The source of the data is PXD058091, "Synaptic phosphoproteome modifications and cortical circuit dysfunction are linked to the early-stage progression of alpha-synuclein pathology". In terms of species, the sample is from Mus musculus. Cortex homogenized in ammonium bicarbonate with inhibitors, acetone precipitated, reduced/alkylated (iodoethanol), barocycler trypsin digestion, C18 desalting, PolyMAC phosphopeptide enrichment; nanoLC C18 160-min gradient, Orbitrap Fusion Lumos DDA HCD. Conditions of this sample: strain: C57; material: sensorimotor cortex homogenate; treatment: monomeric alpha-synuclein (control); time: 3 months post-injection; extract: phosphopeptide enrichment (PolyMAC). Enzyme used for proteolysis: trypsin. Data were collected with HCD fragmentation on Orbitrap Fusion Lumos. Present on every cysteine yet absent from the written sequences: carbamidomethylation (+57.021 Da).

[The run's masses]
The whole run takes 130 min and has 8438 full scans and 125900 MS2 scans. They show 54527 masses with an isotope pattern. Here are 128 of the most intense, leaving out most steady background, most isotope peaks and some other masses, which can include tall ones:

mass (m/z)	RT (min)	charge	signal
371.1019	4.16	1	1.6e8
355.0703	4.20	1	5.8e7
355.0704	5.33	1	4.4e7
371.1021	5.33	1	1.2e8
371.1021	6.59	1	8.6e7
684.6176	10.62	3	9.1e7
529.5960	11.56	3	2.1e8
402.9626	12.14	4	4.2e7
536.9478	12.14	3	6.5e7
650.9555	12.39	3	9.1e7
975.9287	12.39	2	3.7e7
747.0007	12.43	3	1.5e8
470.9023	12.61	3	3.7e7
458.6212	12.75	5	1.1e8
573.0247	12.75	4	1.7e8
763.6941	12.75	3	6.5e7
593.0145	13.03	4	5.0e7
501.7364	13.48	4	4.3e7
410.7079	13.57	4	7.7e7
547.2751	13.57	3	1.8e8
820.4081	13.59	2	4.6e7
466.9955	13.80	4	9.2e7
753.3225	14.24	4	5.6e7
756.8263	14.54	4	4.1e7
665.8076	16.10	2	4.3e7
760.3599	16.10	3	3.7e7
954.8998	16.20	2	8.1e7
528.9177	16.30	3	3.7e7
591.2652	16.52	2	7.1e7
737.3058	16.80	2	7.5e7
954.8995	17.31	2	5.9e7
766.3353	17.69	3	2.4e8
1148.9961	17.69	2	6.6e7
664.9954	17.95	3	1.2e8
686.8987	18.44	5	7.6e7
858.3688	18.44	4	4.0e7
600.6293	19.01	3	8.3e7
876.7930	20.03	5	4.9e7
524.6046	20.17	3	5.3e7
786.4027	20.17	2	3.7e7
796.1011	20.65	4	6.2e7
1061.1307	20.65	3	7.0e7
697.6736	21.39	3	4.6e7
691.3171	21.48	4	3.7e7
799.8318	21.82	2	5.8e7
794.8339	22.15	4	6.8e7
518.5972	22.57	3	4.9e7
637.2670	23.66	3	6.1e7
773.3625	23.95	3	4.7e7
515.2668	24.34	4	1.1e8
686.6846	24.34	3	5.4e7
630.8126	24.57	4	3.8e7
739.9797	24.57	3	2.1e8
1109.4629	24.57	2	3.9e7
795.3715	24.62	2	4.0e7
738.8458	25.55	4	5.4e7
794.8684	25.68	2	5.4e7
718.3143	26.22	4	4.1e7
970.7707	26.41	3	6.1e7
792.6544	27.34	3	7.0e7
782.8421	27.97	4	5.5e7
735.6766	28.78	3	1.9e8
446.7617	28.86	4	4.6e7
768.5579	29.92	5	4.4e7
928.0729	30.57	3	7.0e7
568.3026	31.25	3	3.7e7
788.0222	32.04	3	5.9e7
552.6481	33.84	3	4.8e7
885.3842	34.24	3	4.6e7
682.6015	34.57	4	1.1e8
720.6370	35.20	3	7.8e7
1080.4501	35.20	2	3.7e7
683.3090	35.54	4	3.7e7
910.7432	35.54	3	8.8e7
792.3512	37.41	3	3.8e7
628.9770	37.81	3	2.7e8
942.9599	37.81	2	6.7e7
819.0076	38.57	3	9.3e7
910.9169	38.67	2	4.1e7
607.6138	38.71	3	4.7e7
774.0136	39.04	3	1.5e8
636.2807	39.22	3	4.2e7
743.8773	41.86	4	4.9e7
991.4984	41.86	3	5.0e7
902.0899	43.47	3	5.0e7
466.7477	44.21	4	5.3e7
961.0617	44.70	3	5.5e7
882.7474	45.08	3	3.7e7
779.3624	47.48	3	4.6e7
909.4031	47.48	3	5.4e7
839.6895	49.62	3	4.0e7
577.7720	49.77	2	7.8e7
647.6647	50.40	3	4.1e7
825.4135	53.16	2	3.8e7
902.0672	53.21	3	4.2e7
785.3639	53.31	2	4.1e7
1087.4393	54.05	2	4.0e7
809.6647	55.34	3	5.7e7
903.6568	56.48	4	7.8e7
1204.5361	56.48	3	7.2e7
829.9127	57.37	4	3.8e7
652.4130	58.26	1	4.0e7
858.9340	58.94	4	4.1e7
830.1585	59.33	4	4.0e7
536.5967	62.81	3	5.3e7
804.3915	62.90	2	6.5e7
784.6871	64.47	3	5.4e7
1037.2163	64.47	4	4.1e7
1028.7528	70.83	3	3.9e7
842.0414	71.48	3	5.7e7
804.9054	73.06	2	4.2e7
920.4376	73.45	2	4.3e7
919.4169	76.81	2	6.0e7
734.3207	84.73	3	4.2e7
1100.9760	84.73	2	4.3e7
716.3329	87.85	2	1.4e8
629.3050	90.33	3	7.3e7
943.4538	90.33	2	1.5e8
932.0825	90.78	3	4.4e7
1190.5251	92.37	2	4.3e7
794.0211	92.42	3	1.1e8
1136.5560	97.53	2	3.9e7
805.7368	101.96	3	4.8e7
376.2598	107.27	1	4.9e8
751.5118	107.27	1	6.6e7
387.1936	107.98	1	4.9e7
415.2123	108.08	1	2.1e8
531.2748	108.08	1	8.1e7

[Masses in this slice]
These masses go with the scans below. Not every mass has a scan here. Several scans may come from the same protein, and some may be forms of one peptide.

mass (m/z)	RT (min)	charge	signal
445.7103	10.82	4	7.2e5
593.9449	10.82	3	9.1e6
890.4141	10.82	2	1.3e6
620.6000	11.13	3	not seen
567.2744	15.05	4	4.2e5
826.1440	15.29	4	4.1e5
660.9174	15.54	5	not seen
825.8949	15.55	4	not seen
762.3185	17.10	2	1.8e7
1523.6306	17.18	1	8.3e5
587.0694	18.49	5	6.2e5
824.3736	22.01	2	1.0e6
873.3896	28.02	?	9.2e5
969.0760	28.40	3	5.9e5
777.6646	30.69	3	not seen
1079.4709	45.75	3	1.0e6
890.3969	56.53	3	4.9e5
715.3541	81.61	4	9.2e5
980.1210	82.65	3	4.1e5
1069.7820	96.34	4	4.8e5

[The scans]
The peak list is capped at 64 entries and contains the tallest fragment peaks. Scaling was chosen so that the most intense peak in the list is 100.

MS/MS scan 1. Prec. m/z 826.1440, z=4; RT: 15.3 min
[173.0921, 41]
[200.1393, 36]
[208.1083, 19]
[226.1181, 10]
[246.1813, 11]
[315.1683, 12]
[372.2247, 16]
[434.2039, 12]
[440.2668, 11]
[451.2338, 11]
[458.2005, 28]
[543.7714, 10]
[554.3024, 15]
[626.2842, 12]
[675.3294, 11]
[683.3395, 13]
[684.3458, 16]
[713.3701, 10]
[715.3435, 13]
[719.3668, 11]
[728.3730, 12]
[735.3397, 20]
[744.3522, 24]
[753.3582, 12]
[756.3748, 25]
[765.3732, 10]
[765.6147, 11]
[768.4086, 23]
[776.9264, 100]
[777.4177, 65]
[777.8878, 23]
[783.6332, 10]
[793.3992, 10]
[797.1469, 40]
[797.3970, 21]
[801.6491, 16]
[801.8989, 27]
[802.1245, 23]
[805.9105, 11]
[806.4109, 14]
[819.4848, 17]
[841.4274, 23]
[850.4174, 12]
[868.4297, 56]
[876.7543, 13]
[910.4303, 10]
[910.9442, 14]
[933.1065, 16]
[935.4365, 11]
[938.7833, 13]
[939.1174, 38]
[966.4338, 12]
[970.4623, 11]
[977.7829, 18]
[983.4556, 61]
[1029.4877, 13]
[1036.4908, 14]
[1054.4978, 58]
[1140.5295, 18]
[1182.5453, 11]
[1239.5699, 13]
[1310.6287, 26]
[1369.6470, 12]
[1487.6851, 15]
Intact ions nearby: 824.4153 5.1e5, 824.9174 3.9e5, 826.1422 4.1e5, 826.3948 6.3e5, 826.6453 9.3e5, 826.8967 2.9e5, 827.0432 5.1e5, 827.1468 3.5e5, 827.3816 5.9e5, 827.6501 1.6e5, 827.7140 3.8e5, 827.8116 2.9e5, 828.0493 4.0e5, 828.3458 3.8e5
Identified fragments: b2 (173.09), b3-18 (226.12), y2 (246.18), b7^2+ (315.17), b4 (372.22), y4 (440.27), b11^2+ (543.77), y5 (554.30), y13-17^2+ (675.33), y6 (683.34), b16^2+ (756.37), y7-18 (793.40), b17-17^2+ (797.40), prec-98^4+ (801.65), prec-98^4+ 13C (801.90), b17^2+ (805.91), b17^2+ 13C (806.41), b18^2+ (841.43), y8-18 (850.42), y8 (868.43), y9-17 (966.43), y9 (983.46), y10-18 (1036.49), y10 (1054.50)
Possible peptides:
* TAAKGEATAERPGEAAVAS[Phospho]SPSKAN[Deamidated]GQENGHVK, 90%
From: Myristoylated alanine-rich C-kinase substrate (Marcks, P26645)

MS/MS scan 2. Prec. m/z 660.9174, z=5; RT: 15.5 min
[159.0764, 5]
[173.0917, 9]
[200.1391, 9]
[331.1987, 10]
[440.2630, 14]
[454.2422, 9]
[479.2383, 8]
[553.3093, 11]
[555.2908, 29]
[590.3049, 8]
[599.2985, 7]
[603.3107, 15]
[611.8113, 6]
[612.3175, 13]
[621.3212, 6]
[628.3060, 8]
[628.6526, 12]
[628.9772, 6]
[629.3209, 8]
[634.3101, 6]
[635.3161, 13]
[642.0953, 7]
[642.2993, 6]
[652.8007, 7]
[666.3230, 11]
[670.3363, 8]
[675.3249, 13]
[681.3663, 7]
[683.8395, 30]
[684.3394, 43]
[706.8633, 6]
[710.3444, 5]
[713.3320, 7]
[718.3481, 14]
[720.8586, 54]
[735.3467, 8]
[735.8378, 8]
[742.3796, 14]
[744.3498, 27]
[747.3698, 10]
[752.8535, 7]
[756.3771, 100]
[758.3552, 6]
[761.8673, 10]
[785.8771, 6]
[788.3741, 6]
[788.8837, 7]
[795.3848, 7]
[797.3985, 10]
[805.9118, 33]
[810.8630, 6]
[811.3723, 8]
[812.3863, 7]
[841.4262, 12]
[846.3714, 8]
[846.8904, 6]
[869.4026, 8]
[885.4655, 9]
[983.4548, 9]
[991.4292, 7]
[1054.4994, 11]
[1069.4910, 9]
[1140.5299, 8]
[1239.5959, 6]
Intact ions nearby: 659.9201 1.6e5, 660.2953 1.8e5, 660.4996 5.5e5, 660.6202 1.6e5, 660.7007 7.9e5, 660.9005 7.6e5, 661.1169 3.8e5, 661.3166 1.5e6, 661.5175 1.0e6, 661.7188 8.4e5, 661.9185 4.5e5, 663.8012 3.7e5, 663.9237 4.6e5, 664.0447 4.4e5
Relative to scan 1, the neutral mass is about 1.00 Da lighter. The peaks in common include that scan's b2, b16^2+, b17^2+, b18^2+ and y4.
Identified fragments: b2 (173.09), y4 (440.26), int AERP (454.24), int PSKANG (555.29), b19^3+ (590.30), b13-18^2+ (611.81), b7 (629.32), y6-17 (666.32), b15^2+ (720.86), b16-18^2+ (747.37), b16^2+ (756.38), b17-17^2+ (797.40), b17^2+ (805.91), b18^2+ (841.43)
Possible peptides:
* TAAKGEATAERPGEAAVASS[Phospho]PSKANGQENGHVK, 50%
* TAAKGEATAERPGEAAVASSPS[Phospho]KANGQENGHVK, 30%
* TAAKGEATAERPGEAAVAS[Phospho]SPSKANGQENGHVK, 10%
Too few site-determining ions to place the modification firmly.
From: Myristoylated alanine-rich C-kinase substrate (Marcks, P26645)

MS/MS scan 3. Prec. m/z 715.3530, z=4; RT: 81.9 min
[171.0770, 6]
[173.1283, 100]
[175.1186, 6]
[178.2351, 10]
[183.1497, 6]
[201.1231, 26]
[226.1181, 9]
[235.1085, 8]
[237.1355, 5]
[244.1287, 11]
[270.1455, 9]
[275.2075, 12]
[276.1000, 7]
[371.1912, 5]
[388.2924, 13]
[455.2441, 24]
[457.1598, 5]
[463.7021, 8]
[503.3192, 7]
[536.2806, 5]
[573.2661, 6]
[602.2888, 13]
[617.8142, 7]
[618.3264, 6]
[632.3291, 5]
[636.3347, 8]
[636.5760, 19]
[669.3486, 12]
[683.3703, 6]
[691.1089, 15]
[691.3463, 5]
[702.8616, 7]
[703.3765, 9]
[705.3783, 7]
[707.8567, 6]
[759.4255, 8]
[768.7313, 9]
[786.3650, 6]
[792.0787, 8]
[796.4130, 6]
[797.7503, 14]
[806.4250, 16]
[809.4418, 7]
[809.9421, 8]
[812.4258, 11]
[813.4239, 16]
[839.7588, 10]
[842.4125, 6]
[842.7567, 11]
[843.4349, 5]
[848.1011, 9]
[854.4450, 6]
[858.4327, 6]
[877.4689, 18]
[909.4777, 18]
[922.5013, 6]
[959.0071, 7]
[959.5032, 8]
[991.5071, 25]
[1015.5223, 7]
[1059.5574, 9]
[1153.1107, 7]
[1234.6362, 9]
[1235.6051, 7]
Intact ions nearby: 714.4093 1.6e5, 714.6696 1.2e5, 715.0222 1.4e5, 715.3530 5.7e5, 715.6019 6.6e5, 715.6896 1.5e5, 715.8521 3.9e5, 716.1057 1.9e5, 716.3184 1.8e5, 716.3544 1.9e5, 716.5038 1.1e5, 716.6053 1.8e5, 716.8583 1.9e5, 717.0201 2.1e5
Identified fragments: a2 (173.13), b2 (201.12), b3-98 (270.15), y2 (275.21), b4-98 (371.19), y3 (388.29), y4 (503.32), y11^2+ (617.81), y6 (705.38), y7 (806.43), y8 (877.47), y17^2+ (959.01), y17^2+ 13C (959.50), y9 (991.51), y11 (1234.64)
Possible peptides:
* SLS[Phospho]TSGESLYHVLGLDKNATSDDIKK, 35%
* SLSTSGES[Phospho]LYHVLGLDKNATSDDIKK, 30%
* SLSTS[Phospho]GESLYHVLGLDKNATSDDIKK, 15%
* SLST[Phospho]SGESLYHVLGLDKNATSDDIKK, 10%
Too few site-determining ions to place the modification firmly.
From: DnaJ homolog subfamily C member 5 (Dnajc5, P60904)

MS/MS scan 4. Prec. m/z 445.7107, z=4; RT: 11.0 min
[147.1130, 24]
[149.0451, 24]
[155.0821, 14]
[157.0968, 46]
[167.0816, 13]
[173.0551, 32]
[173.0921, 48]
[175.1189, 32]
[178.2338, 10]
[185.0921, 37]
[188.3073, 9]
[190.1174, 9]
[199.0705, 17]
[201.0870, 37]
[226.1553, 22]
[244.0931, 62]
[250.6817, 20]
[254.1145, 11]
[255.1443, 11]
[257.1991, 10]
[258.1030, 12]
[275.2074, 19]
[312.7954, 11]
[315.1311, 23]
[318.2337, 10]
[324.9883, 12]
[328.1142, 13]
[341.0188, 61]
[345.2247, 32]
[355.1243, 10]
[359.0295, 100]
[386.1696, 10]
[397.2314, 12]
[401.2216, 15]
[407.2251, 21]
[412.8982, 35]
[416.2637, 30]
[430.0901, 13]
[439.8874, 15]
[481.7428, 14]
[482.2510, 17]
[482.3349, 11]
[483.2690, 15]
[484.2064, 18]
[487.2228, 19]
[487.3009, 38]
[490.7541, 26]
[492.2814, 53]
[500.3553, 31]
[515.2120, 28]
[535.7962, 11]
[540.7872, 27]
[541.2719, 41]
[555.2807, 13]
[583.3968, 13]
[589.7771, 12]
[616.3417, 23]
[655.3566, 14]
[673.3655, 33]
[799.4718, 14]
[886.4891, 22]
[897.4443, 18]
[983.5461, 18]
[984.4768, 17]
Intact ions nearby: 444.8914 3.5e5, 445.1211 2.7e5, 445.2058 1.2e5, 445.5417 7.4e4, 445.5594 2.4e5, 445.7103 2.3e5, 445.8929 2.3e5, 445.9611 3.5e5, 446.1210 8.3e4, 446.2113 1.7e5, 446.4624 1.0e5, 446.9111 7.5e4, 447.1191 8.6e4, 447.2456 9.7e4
Identified fragments: y1 (147.11), a2 (173.09), b2 (201.09), int DGA (244.09), y4^2+ (250.68), y2-18 (257.20), y2 (275.21), int DGAA (315.13), b4-18 (355.12), y9-98^2+ (492.28), y4 (500.36), b6 (515.21), y10-98^2+ (535.80), y9^2+ (541.27), y5-98 (583.40), y13-98^2+ (655.36), y7-98 (799.47), y7 (897.44), y9-98 (983.55), y8 (984.48)
Possible peptides:
* AEDGAAPSPSSET[Phospho]PKKK, 90%
* AEDGAAPSPSS[Phospho]ETPKKK, 5%
Too few site-determining ions to place the modification firmly.
From: Myristoylated alanine-rich C-kinase substrate (Marcks, P26645)

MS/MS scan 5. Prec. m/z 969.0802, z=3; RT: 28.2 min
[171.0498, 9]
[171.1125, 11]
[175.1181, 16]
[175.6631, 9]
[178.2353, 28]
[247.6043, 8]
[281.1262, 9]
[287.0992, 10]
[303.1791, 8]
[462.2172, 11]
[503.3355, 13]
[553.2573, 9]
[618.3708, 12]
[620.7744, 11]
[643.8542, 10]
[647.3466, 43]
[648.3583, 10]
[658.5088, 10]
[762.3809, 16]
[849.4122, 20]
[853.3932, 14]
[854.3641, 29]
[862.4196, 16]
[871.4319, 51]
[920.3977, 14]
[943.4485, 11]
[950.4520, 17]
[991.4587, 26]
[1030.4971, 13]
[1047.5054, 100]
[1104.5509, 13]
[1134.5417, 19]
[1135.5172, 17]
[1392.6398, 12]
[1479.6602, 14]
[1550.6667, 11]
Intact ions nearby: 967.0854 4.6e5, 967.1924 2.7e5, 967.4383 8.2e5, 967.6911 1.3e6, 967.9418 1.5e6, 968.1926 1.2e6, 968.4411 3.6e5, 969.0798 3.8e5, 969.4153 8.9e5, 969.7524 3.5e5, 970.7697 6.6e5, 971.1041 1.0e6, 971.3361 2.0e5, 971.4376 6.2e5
Identified fragments: y1 (175.12), y2 (303.18), y6 (647.35), y7 (762.38), y8 (849.41), y19^2+ (920.40), y9 (950.45), y10-17 (1030.50), y10 (1047.51), y11 (1134.54), y14 (1392.64), y15 (1479.66)
Possible peptides:
* QQNSGRMS[Phospho]PMGTASGSNSPTSDSASVQR, 65%
* QQNS[Phospho]GRMSPMGTASGSNSPTSDSASVQR, 15%
Too few site-determining ions to place the modification firmly.
From: AN1-type zinc finger protein 5 (Zfand5, O88878), if the peptide is right

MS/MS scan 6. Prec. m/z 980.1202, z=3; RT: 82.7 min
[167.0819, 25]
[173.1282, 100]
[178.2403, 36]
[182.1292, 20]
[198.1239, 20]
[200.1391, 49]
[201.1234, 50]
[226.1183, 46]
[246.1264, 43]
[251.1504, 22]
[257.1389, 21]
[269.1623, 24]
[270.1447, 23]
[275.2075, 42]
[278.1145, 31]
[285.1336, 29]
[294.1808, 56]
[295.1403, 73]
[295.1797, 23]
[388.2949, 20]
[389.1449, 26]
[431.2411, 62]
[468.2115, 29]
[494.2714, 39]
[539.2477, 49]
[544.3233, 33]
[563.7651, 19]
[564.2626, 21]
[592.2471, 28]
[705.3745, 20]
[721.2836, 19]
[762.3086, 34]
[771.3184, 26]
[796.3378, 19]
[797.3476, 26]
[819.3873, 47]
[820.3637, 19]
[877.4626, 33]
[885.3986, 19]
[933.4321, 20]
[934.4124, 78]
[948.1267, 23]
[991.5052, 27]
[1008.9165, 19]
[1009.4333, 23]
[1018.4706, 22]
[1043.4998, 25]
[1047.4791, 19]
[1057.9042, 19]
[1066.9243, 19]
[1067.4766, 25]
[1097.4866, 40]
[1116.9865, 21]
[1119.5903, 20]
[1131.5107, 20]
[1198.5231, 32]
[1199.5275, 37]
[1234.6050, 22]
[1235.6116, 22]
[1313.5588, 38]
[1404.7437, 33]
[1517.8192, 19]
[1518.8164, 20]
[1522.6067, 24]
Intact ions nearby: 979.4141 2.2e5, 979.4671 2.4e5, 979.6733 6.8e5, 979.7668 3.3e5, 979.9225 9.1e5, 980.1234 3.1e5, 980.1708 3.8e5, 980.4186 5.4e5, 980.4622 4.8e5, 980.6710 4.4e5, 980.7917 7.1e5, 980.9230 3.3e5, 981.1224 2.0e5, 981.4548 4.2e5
Identified fragments: a2 (173.13), b2 (201.12), b3-98 (270.14), y2 (275.21), y3 (388.29), y6 (705.37), b14^2+ (796.34), y8 (877.46), y9 (991.51), y10 (1119.59), y11 (1234.61), y22^2+ (1235.61), y13 (1404.74), y14 (1517.82), y14 13C (1518.82)
Possible peptides:
* SLS[Phospho]TSGES[Phospho]LYHVLGLDKNATSDDIKK, 20%
* SLS[Phospho]TS[Phospho]GESLYHVLGLDKNATSDDIKK, 20%
* SLS[Phospho]TSGESLY[Phospho]HVLGLDKNATSDDIKK, 10%
* SLS[Phospho]T[Phospho]SGESLYHVLGLDKNATSDDIKK, 10%
Too few site-determining ions to place the modification firmly.
From: DnaJ homolog subfamily C member 5 (Dnajc5, P60904), if the peptide is right

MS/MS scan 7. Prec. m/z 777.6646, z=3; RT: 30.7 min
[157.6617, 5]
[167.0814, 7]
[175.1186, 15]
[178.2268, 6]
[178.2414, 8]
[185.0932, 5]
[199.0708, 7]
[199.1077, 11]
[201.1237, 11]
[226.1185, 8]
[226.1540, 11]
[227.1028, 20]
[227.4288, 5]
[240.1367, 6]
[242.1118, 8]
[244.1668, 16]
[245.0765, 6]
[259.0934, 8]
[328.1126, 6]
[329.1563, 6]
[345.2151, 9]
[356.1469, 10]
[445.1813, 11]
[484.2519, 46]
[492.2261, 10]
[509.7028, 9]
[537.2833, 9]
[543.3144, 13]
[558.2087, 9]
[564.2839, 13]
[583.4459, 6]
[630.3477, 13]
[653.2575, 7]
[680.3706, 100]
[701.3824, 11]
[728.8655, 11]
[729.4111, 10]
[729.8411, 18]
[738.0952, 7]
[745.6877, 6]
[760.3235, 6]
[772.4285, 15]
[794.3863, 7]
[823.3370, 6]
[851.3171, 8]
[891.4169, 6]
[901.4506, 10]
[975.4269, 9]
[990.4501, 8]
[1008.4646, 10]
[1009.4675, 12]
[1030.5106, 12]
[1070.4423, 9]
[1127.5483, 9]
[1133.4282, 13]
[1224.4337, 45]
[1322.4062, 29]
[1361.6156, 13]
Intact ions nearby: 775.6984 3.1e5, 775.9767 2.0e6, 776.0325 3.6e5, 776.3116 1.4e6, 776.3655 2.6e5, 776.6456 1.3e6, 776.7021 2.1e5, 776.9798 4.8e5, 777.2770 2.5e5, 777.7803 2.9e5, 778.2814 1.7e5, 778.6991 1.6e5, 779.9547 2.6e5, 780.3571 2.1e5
Identified fragments: y2-18 (226.15), y2 (244.17), y3 (345.22), y5 (543.31), y11^2+ (564.28), y6 (630.35), y7 (701.38), y8 (772.43), b15^2+ (851.32), y9 (901.45), y18^2+ (990.45), y10 (1030.51), y11 (1127.55)
Possible peptides:
* SS[Phospho]PKEEVAS[Phospho]EPEEAASPTTPK, 45%
* S[Phospho]S[Phospho]PKEEVASEPEEAASPTTPK, 30%
* S[Phospho]SPKEEVAS[Phospho]EPEEAASPTTPK, 20%
Too few site-determining ions to place the modification firmly.
From: Nucleolar protein 56 (Nop56, Q9D6Z1)

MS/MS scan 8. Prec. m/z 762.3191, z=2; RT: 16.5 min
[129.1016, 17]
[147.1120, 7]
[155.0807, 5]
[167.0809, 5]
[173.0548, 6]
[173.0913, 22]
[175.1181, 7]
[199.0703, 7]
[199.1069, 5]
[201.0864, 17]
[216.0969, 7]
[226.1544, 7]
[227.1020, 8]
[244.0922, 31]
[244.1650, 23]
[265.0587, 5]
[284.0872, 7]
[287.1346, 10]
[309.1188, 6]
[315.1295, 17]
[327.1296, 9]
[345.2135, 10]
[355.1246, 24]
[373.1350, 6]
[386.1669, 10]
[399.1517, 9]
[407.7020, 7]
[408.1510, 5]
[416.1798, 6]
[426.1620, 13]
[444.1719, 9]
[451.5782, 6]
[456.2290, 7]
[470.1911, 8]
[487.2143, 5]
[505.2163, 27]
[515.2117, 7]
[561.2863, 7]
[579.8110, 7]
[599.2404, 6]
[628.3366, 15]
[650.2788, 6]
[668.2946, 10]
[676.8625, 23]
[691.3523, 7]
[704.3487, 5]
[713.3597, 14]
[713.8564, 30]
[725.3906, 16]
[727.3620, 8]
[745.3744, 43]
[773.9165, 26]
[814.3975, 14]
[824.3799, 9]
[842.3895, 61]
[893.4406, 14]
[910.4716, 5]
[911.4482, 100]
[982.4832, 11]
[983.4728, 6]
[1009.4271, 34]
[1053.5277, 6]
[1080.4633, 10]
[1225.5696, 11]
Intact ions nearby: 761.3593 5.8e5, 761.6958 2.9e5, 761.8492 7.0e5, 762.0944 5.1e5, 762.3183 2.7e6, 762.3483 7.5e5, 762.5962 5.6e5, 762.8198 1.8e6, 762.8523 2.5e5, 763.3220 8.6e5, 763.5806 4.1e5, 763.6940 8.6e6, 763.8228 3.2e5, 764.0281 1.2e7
Compared with scan 4, the neutral mass is about 256.19 Da lighter. Recurring here: that scan's b2, b6 and y1. Moved by the same mass: that scan's y4 to 244.17 (y2 here).
Identified fragments: y1-18 (129.10), y1 (147.11), int DG (173.05), a2 (173.09), int TP (199.11), b2 (201.09), y2-18 (226.15), int DGA (244.09), y2 (244.17), int PS[Phospho] (265.06), int DGAA (315.13), y3 (345.21), b4-18 (355.12), b4 (373.14), y8-98^2+ (407.70), a5 (416.18), b5-18 (426.16), b5 (444.17), y9-98^2+ (456.23), a6 (487.21), y9^2+ (505.22), b6 (515.21), y5 (561.29), y7-18 (727.36), y7 (745.37), y8-98 (814.40), y9-98 (911.45), y10-98 (982.48), y9 (1009.43), y11-98 (1053.53), y10 (1080.46), y13-98 (1225.57)
Possible peptides:
* AEDGAAPS[Phospho]PSSETPK, 98%
From: Myristoylated alanine-rich C-kinase substrate (Marcks, P26645)

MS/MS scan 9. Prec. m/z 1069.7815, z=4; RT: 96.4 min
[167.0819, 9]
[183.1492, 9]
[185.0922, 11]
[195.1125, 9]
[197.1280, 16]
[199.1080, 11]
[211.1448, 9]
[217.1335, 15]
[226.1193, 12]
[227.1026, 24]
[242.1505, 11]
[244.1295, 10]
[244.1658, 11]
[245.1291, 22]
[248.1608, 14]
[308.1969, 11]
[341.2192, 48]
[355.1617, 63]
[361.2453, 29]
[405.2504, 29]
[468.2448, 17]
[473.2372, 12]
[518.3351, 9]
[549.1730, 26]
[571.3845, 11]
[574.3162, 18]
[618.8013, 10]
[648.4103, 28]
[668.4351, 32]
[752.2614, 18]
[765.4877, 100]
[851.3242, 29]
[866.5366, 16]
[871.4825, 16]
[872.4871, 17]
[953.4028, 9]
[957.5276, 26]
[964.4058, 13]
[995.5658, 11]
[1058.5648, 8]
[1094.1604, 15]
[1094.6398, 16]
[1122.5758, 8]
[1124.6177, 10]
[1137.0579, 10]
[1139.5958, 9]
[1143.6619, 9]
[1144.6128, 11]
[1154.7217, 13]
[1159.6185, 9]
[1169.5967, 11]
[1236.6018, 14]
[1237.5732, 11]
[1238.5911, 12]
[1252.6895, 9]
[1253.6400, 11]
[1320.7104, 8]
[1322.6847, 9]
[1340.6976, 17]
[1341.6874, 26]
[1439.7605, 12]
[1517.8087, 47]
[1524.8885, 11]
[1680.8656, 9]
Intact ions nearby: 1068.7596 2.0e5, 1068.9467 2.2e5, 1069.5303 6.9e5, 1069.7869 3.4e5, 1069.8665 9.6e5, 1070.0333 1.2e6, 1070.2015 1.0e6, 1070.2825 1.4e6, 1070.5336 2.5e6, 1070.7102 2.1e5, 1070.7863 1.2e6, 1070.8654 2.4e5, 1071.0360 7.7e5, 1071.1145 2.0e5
Identified fragments: y2 (248.16), int PPL (308.20), int VLQ (341.22), int QPE (355.16), y3 (361.25), int PPPL (405.25), int LQPE (468.24), int PPPLL (518.34), b5-98 (549.17), y5 (571.38), y6 (668.44), y7 (765.49), y8 (866.54), y10 (1124.62), y12-18 (1322.68), y12 (1340.70), y13 (1439.76)
Possible peptides:
* SQS[Phospho]PS[Phospho]PPPLPEDLEKAPVVLQPEQIVSEEETPPPLLTK, 60%
* S[Phospho]QSPS[Phospho]PPPLPEDLEKAPVVLQPEQIVSEEETPPPLLTK, 15%
* S[Phospho]QS[Phospho]PSPPPLPEDLEKAPVVLQPEQIVSEEETPPPLLTK, 15%
Too few site-determining ions to place the modification firmly.
From: Apoptotic chromatin condensation inducer in the nucleus (Acin1, Q9JIX8)

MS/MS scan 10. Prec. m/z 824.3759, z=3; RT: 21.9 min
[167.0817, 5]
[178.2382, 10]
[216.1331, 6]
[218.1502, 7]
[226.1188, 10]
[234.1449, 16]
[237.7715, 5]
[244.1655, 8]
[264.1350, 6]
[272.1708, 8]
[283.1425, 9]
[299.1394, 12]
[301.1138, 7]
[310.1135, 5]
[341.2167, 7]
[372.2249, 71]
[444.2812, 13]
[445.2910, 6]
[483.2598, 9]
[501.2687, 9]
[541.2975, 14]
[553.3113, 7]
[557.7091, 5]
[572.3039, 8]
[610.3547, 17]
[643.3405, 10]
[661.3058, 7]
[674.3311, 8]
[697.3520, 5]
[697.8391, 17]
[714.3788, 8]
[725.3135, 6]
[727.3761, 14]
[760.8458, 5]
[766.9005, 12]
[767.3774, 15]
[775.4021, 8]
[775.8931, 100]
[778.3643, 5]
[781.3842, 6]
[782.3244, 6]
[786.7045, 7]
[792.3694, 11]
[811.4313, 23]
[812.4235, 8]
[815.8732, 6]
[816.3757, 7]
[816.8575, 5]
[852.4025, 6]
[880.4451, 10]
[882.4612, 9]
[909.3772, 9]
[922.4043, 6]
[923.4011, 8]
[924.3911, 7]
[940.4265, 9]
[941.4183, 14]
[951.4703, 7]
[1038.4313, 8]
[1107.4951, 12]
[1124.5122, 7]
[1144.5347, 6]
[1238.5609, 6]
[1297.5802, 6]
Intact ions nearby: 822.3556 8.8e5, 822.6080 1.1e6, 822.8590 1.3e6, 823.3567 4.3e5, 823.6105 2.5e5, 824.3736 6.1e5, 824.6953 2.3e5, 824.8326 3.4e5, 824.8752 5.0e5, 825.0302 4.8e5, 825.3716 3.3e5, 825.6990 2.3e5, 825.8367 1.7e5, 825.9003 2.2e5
Identified fragments: y2 (218.15), int PGA (226.12), int ENG (301.11), y4 (372.22), y5-18 (483.26), y5 (501.27), y6 (572.30), y7 (643.34), y8-17 (697.35), y8 (714.38), y9 (811.43), y10-98 (880.45), y14-98 (1238.56)
Possible peptides:
* ANGQENGHVKVN[Deamidated]GDAS[Phospho]PAAAEPGAK selected as M+1, 60%
* AN[Deamidated]GQENGHVKVNGDAS[Phospho]PAAAEPGAK selected as M+1, 15%
* ANGQEN[Deamidated]GHVKVNGDAS[Phospho]PAAAEPGAK selected as M+1, 10%
From: Myristoylated alanine-rich C-kinase substrate (Marcks, P26645)

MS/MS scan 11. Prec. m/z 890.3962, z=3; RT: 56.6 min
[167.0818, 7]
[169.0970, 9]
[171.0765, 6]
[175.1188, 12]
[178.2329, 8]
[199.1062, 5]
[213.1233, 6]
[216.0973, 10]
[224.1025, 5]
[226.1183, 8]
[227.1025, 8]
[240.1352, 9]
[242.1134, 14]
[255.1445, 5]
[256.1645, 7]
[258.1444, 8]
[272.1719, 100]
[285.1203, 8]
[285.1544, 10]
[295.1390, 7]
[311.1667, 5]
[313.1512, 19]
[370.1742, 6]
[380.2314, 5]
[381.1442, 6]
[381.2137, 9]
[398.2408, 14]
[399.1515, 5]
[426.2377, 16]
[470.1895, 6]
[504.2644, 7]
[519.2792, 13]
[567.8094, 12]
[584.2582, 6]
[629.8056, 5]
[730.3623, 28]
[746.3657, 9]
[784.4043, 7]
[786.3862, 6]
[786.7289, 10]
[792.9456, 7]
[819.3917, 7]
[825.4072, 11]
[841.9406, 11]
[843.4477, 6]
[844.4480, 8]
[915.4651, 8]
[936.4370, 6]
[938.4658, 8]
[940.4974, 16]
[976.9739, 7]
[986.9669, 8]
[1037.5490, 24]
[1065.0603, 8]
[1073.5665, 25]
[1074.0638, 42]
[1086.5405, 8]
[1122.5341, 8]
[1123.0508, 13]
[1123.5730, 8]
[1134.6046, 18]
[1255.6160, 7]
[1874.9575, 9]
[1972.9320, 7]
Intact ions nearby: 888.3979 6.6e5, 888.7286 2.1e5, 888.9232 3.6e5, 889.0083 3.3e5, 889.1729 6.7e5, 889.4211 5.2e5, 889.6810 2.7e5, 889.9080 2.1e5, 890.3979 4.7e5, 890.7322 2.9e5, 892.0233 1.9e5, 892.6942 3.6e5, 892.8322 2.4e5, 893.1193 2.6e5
Identified fragments: y2-18 (258.14), b3-18 (285.12), y4 (504.26), y9^2+ (519.28), y10^2+ (567.81), y6 (730.36), y7 (843.45), y8 (940.50), y9 (1037.55), y10 (1134.60)
Possible peptides:
* SSQSLEEKSQS[Phospho]PS[Phospho]PPPLPEDLEK, 25%
* S[Phospho]SQSLEEKSQS[Phospho]PSPPPLPEDLEK, 10%
* SSQS[Phospho]LEEKSQS[Phospho]PSPPPLPEDLEK, 10%
* SSQSLEEKS[Phospho]QS[Phospho]PSPPPLPEDLEK, 10%
Too few site-determining ions to place the modification firmly.
From: Apoptotic chromatin condensation inducer in the nucleus (Acin1, Q9JIX8), if the peptide is right

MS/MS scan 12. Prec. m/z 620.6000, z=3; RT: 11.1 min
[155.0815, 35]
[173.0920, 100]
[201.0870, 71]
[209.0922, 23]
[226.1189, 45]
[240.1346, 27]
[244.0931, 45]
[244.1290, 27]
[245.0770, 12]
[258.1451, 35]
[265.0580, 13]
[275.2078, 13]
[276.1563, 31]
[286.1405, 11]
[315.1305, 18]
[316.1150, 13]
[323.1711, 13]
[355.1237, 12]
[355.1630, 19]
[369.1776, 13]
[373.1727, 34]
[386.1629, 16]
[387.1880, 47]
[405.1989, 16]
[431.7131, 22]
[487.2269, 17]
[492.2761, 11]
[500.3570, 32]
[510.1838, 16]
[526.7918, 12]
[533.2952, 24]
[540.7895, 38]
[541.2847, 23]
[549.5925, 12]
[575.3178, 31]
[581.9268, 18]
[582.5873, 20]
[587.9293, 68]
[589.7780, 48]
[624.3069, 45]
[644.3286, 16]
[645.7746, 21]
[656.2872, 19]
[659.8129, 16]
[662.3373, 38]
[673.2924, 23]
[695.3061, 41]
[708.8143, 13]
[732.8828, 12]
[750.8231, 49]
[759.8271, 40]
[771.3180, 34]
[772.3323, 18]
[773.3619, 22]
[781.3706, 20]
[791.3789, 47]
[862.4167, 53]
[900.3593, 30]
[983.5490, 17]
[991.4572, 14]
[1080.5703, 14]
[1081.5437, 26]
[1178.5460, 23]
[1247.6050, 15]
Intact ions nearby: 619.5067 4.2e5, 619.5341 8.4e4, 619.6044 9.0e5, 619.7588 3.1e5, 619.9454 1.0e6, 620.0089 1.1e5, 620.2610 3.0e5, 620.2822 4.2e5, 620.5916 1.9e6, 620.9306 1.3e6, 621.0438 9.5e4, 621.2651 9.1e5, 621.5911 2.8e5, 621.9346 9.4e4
Against scan 4, the neutral mass is about 79.96 Da heavier. The peaks in common include that scan's b2, y2 and y4.
Identified fragments: a2 (173.09), b2 (201.09), int AAP (240.13), int DGA (244.09), y2 (275.21), int DGAA (315.13), b3 (316.12), b4-18 (355.12), y9-98^2+ (492.28), y4 (500.36), y11-98^2+ (624.31), y11^2+ (673.29), y12^2+ (708.81), y15-98^2+ (781.37), y9-98 (983.55), y9 (1081.54), y11-98 (1247.61)
Possible peptides:
* AEDGAAPS[Phospho]PSSET[Phospho]PKKK, 60%
* AEDGAAPS[Phospho]PSS[Phospho]ETPKKK, 20%
* AEDGAAPS[Phospho]PS[Phospho]SETPKKK, 10%
Too few site-determining ions to place the modification firmly.
From: Myristoylated alanine-rich C-kinase substrate (Marcks, P26645)

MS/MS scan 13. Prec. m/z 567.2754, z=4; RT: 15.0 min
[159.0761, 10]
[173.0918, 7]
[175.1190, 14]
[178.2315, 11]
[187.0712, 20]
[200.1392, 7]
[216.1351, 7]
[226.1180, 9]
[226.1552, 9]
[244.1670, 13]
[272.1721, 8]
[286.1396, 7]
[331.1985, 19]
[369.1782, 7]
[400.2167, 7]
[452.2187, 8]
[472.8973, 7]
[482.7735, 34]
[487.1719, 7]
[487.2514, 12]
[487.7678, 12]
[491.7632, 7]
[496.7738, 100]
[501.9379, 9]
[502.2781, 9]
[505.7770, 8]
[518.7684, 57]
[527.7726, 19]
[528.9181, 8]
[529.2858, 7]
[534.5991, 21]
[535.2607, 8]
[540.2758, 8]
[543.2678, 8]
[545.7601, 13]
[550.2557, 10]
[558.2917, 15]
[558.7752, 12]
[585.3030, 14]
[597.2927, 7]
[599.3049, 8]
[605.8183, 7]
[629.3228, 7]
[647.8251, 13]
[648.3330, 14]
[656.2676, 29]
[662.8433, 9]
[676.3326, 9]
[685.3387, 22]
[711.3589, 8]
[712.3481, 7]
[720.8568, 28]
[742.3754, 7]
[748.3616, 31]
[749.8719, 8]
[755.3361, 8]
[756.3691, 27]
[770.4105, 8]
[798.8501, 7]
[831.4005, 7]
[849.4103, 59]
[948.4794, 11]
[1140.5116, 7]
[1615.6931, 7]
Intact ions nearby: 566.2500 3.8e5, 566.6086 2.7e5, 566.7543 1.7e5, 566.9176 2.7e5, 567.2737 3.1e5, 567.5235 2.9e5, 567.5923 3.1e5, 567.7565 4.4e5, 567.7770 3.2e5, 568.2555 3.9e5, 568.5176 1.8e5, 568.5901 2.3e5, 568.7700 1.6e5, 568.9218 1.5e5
Identified fragments: b2 (173.09), a3 (216.14), b3-18 (226.12), y3 (331.20), y4-98 (400.22), y5-98 (487.25), b11-17^2+ (535.26), b6-18 (540.28), b6 (558.29), b7 (629.32), y6 (656.27), b14-18^2+ (676.33), b14^2+ (685.34), b15-17^2+ (712.35), b15^2+ (720.86), y7 (755.34), b16^2+ (756.37)
Possible peptides:
* TAAKGEATAERPGEAAVASS[Phospho]PSK, 80%
* TAAKGEATAERPGEAAVAS[Phospho]SPSK, 5%
Too few site-determining ions to place the modification firmly.
From: Myristoylated alanine-rich C-kinase substrate (Marcks, P26645)
Probably mixed in: DAVTYTEHAK [z=2] - b2 (187.07), b3 (286.14), y5 (585.30), y6 (748.36), y7 (849.41), y8 (948.48)

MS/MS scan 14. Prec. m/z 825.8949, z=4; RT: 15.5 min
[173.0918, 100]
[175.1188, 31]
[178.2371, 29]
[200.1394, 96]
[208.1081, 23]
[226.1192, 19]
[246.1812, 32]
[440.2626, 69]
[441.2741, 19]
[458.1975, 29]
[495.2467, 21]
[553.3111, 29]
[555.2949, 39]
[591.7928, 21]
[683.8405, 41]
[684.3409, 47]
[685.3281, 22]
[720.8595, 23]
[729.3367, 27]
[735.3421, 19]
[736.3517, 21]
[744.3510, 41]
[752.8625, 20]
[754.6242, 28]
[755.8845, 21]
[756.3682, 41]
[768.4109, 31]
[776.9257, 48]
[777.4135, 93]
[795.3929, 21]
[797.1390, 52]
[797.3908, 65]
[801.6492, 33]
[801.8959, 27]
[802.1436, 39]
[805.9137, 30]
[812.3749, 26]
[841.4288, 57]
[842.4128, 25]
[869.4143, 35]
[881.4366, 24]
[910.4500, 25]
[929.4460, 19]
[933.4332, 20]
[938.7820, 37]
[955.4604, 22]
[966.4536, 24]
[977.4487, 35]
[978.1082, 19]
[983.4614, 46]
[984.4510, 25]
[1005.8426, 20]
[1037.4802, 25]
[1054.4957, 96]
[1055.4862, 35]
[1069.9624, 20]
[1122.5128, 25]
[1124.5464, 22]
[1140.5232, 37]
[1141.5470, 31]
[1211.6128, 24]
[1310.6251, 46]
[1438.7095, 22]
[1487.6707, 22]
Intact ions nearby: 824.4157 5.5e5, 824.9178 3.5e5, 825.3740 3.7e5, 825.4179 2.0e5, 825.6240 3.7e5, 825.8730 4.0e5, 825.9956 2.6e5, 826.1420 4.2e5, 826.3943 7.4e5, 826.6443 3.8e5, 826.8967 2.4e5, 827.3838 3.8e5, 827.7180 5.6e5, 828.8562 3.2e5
Identified fragments: b2 (173.09), b3-18 (226.12), y2 (246.18), y4 (440.26), b15^2+ (720.86), b16^2+ (756.37), b17-17^2+ (797.39), b17^2+ (805.91), b18^2+ (841.43), y19^2+ (966.45), b23^2+ (1124.55)
Possible peptides:
* TAAKGEATAERPGEAAVASS[Phospho]PSKANGQENGHVK, 45%
* TAAKGEATAERPGEAAVASSPS[Phospho]KANGQENGHVK, 30%
* TAAKGEATAERPGEAAVAS[Phospho]SPSKANGQENGHVK, 10%
Too few site-determining ions to place the modification firmly.
From: Myristoylated alanine-rich C-kinase substrate (Marcks, P26645)

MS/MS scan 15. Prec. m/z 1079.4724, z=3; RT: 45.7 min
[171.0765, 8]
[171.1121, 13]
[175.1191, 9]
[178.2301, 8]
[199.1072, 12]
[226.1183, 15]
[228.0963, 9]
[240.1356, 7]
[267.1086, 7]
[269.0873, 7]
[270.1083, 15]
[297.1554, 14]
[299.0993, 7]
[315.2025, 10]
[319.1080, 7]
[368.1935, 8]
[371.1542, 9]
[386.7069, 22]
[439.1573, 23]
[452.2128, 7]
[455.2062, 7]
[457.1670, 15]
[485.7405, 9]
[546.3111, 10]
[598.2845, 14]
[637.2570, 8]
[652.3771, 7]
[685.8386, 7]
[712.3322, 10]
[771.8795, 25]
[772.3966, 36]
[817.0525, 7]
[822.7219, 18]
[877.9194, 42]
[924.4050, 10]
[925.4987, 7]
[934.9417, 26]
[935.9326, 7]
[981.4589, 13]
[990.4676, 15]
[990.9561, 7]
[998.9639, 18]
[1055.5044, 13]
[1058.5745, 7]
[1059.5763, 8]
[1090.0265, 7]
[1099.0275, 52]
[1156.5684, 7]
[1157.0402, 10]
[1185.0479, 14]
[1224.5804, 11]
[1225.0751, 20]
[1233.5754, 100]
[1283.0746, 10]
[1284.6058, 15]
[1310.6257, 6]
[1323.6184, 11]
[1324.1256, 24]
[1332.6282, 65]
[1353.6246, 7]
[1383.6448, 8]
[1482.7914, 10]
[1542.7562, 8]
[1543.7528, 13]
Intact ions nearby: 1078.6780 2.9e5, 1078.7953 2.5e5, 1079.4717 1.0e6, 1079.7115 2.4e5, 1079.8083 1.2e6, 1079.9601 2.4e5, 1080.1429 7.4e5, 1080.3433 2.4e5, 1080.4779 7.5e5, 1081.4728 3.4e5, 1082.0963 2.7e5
Identified fragments: int TP-28 (171.11), y1 (175.12), int TP (199.11), b4-18 (269.09), int PGD (270.11), int TPGD (371.15), y6^2+ (386.71), b6-18 (457.17), y8-98^2+ (485.74), y4 (546.31), int PGDSLQ (598.28), y12-98^2+ (685.84), y14-98^2+ (771.88), y6 (772.40), y16-98^2+ (877.92), y17-98^2+ (934.94), y18-98^2+ (998.96), y19-98^2+ (1055.50), y20-98^2+ (1099.03), y22-98^2+ (1185.05), y23-98^2+ (1233.58), y25-98^2+ (1332.63), y14-98 (1542.76), y14-98 13C (1543.75)
Possible peptides:
* GDGGSTPTPGDSLQNPDTASEALS[Phospho]EPESQRR, 60%
* GDGGSTPTPGDSLQNPDTAS[Phospho]EALSEPESQRR, 25%
Too few site-determining ions to place the modification firmly.
From: Mitoguardin 2 (Miga2, Q8BK03)

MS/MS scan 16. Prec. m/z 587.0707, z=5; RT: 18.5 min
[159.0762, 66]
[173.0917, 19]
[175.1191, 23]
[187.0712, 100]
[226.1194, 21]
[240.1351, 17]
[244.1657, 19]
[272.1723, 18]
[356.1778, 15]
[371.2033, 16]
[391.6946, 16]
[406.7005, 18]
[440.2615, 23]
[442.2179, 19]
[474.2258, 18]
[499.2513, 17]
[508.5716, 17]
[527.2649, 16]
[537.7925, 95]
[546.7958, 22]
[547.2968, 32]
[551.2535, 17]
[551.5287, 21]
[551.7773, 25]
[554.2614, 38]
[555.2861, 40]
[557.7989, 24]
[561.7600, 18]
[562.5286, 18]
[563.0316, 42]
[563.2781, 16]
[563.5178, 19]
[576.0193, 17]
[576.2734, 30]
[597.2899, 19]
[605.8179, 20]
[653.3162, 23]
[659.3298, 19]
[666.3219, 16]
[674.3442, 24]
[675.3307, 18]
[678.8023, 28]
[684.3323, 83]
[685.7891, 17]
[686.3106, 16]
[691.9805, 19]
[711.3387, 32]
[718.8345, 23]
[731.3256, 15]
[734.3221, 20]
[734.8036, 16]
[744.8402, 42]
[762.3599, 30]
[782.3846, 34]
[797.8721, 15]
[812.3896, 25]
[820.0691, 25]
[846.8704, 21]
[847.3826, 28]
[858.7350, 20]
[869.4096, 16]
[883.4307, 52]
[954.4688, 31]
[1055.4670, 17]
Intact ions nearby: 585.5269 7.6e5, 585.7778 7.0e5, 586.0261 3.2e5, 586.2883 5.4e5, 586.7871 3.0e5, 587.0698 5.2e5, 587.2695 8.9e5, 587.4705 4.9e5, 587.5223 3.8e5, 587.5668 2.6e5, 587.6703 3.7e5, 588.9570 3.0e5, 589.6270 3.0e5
Identified fragments: -
Possible peptides: unassigned

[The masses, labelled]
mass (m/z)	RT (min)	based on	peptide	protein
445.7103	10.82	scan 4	AEDGAAPSPSSET[Phospho]PKKK (site uncertain)	Marcks
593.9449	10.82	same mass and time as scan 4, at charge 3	AEDGAAPSPSSET[Phospho]PKKK (site uncertain)	Marcks
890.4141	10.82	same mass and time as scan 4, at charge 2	AEDGAAPSPSSET[Phospho]PKKK (site uncertain)	Marcks
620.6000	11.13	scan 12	AEDGAAPS[Phospho]PSSET[Phospho]PKKK (site uncertain)	Marcks
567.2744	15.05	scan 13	TAAKGEATAERPGEAAVASS[Phospho]PSK (site uncertain)	Marcks
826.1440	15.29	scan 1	TAAKGEATAERPGEAAVAS[Phospho]SPSKAN[Deamidated]GQENGHVK	Marcks
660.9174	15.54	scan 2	TAAKGEATAERPGEAAVASS[Phospho]PSKANGQENGHVK (site uncertain)	Marcks
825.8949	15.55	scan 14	TAAKGEATAERPGEAAVASS[Phospho]PSKANGQENGHVK (site uncertain)	Marcks
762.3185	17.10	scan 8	AEDGAAPS[Phospho]PSSETPK	Marcks
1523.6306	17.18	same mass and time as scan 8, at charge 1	AEDGAAPS[Phospho]PSSETPK	Marcks
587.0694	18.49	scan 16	unknown	-
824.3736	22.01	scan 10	ANGQENGHVKVN[Deamidated]GDAS[Phospho]PAAAEPGAK selected as M+1 (uncertain)	Marcks
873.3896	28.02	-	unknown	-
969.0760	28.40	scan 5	QQNSGRMS[Phospho]PMGTASGSNSPTSDSASVQR (uncertain)	Zfand5, if the peptide is right
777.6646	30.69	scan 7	SS[Phospho]PKEEVAS[Phospho]EPEEAASPTTPK (site uncertain)	Nop56
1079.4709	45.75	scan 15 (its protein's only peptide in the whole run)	GDGGSTPTPGDSLQNPDTASEALS[Phospho]EPESQRR (site uncertain)	Miga2 (rests on one peptide)
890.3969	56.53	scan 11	SSQSLEEKSQS[Phospho]PS[Phospho]PPPLPEDLEK (only a guess)	Acin1, if the peptide is right
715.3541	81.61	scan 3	SLS[Phospho]TSGESLYHVLGLDKNATSDDIKK (site uncertain)	Dnajc5
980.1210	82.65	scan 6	SLS[Phospho]TSGES[Phospho]LYHVLGLDKNATSDDIKK (only a guess)	Dnajc5, if the peptide is right
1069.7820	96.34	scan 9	SQS[Phospho]PS[Phospho]PPPLPEDLEKAPVVLQPEQIVSEEETPPPLLTK (site uncertain)	Acin1

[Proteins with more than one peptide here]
- Scans 1, 2, 4, 8, 10, 12, 13 and 14: 5 peptides of Myristoylated alanine-rich C-kinase substrate (Marcks, P26645). These scans cover residues 8-55 and 131-147 of its 309 residues.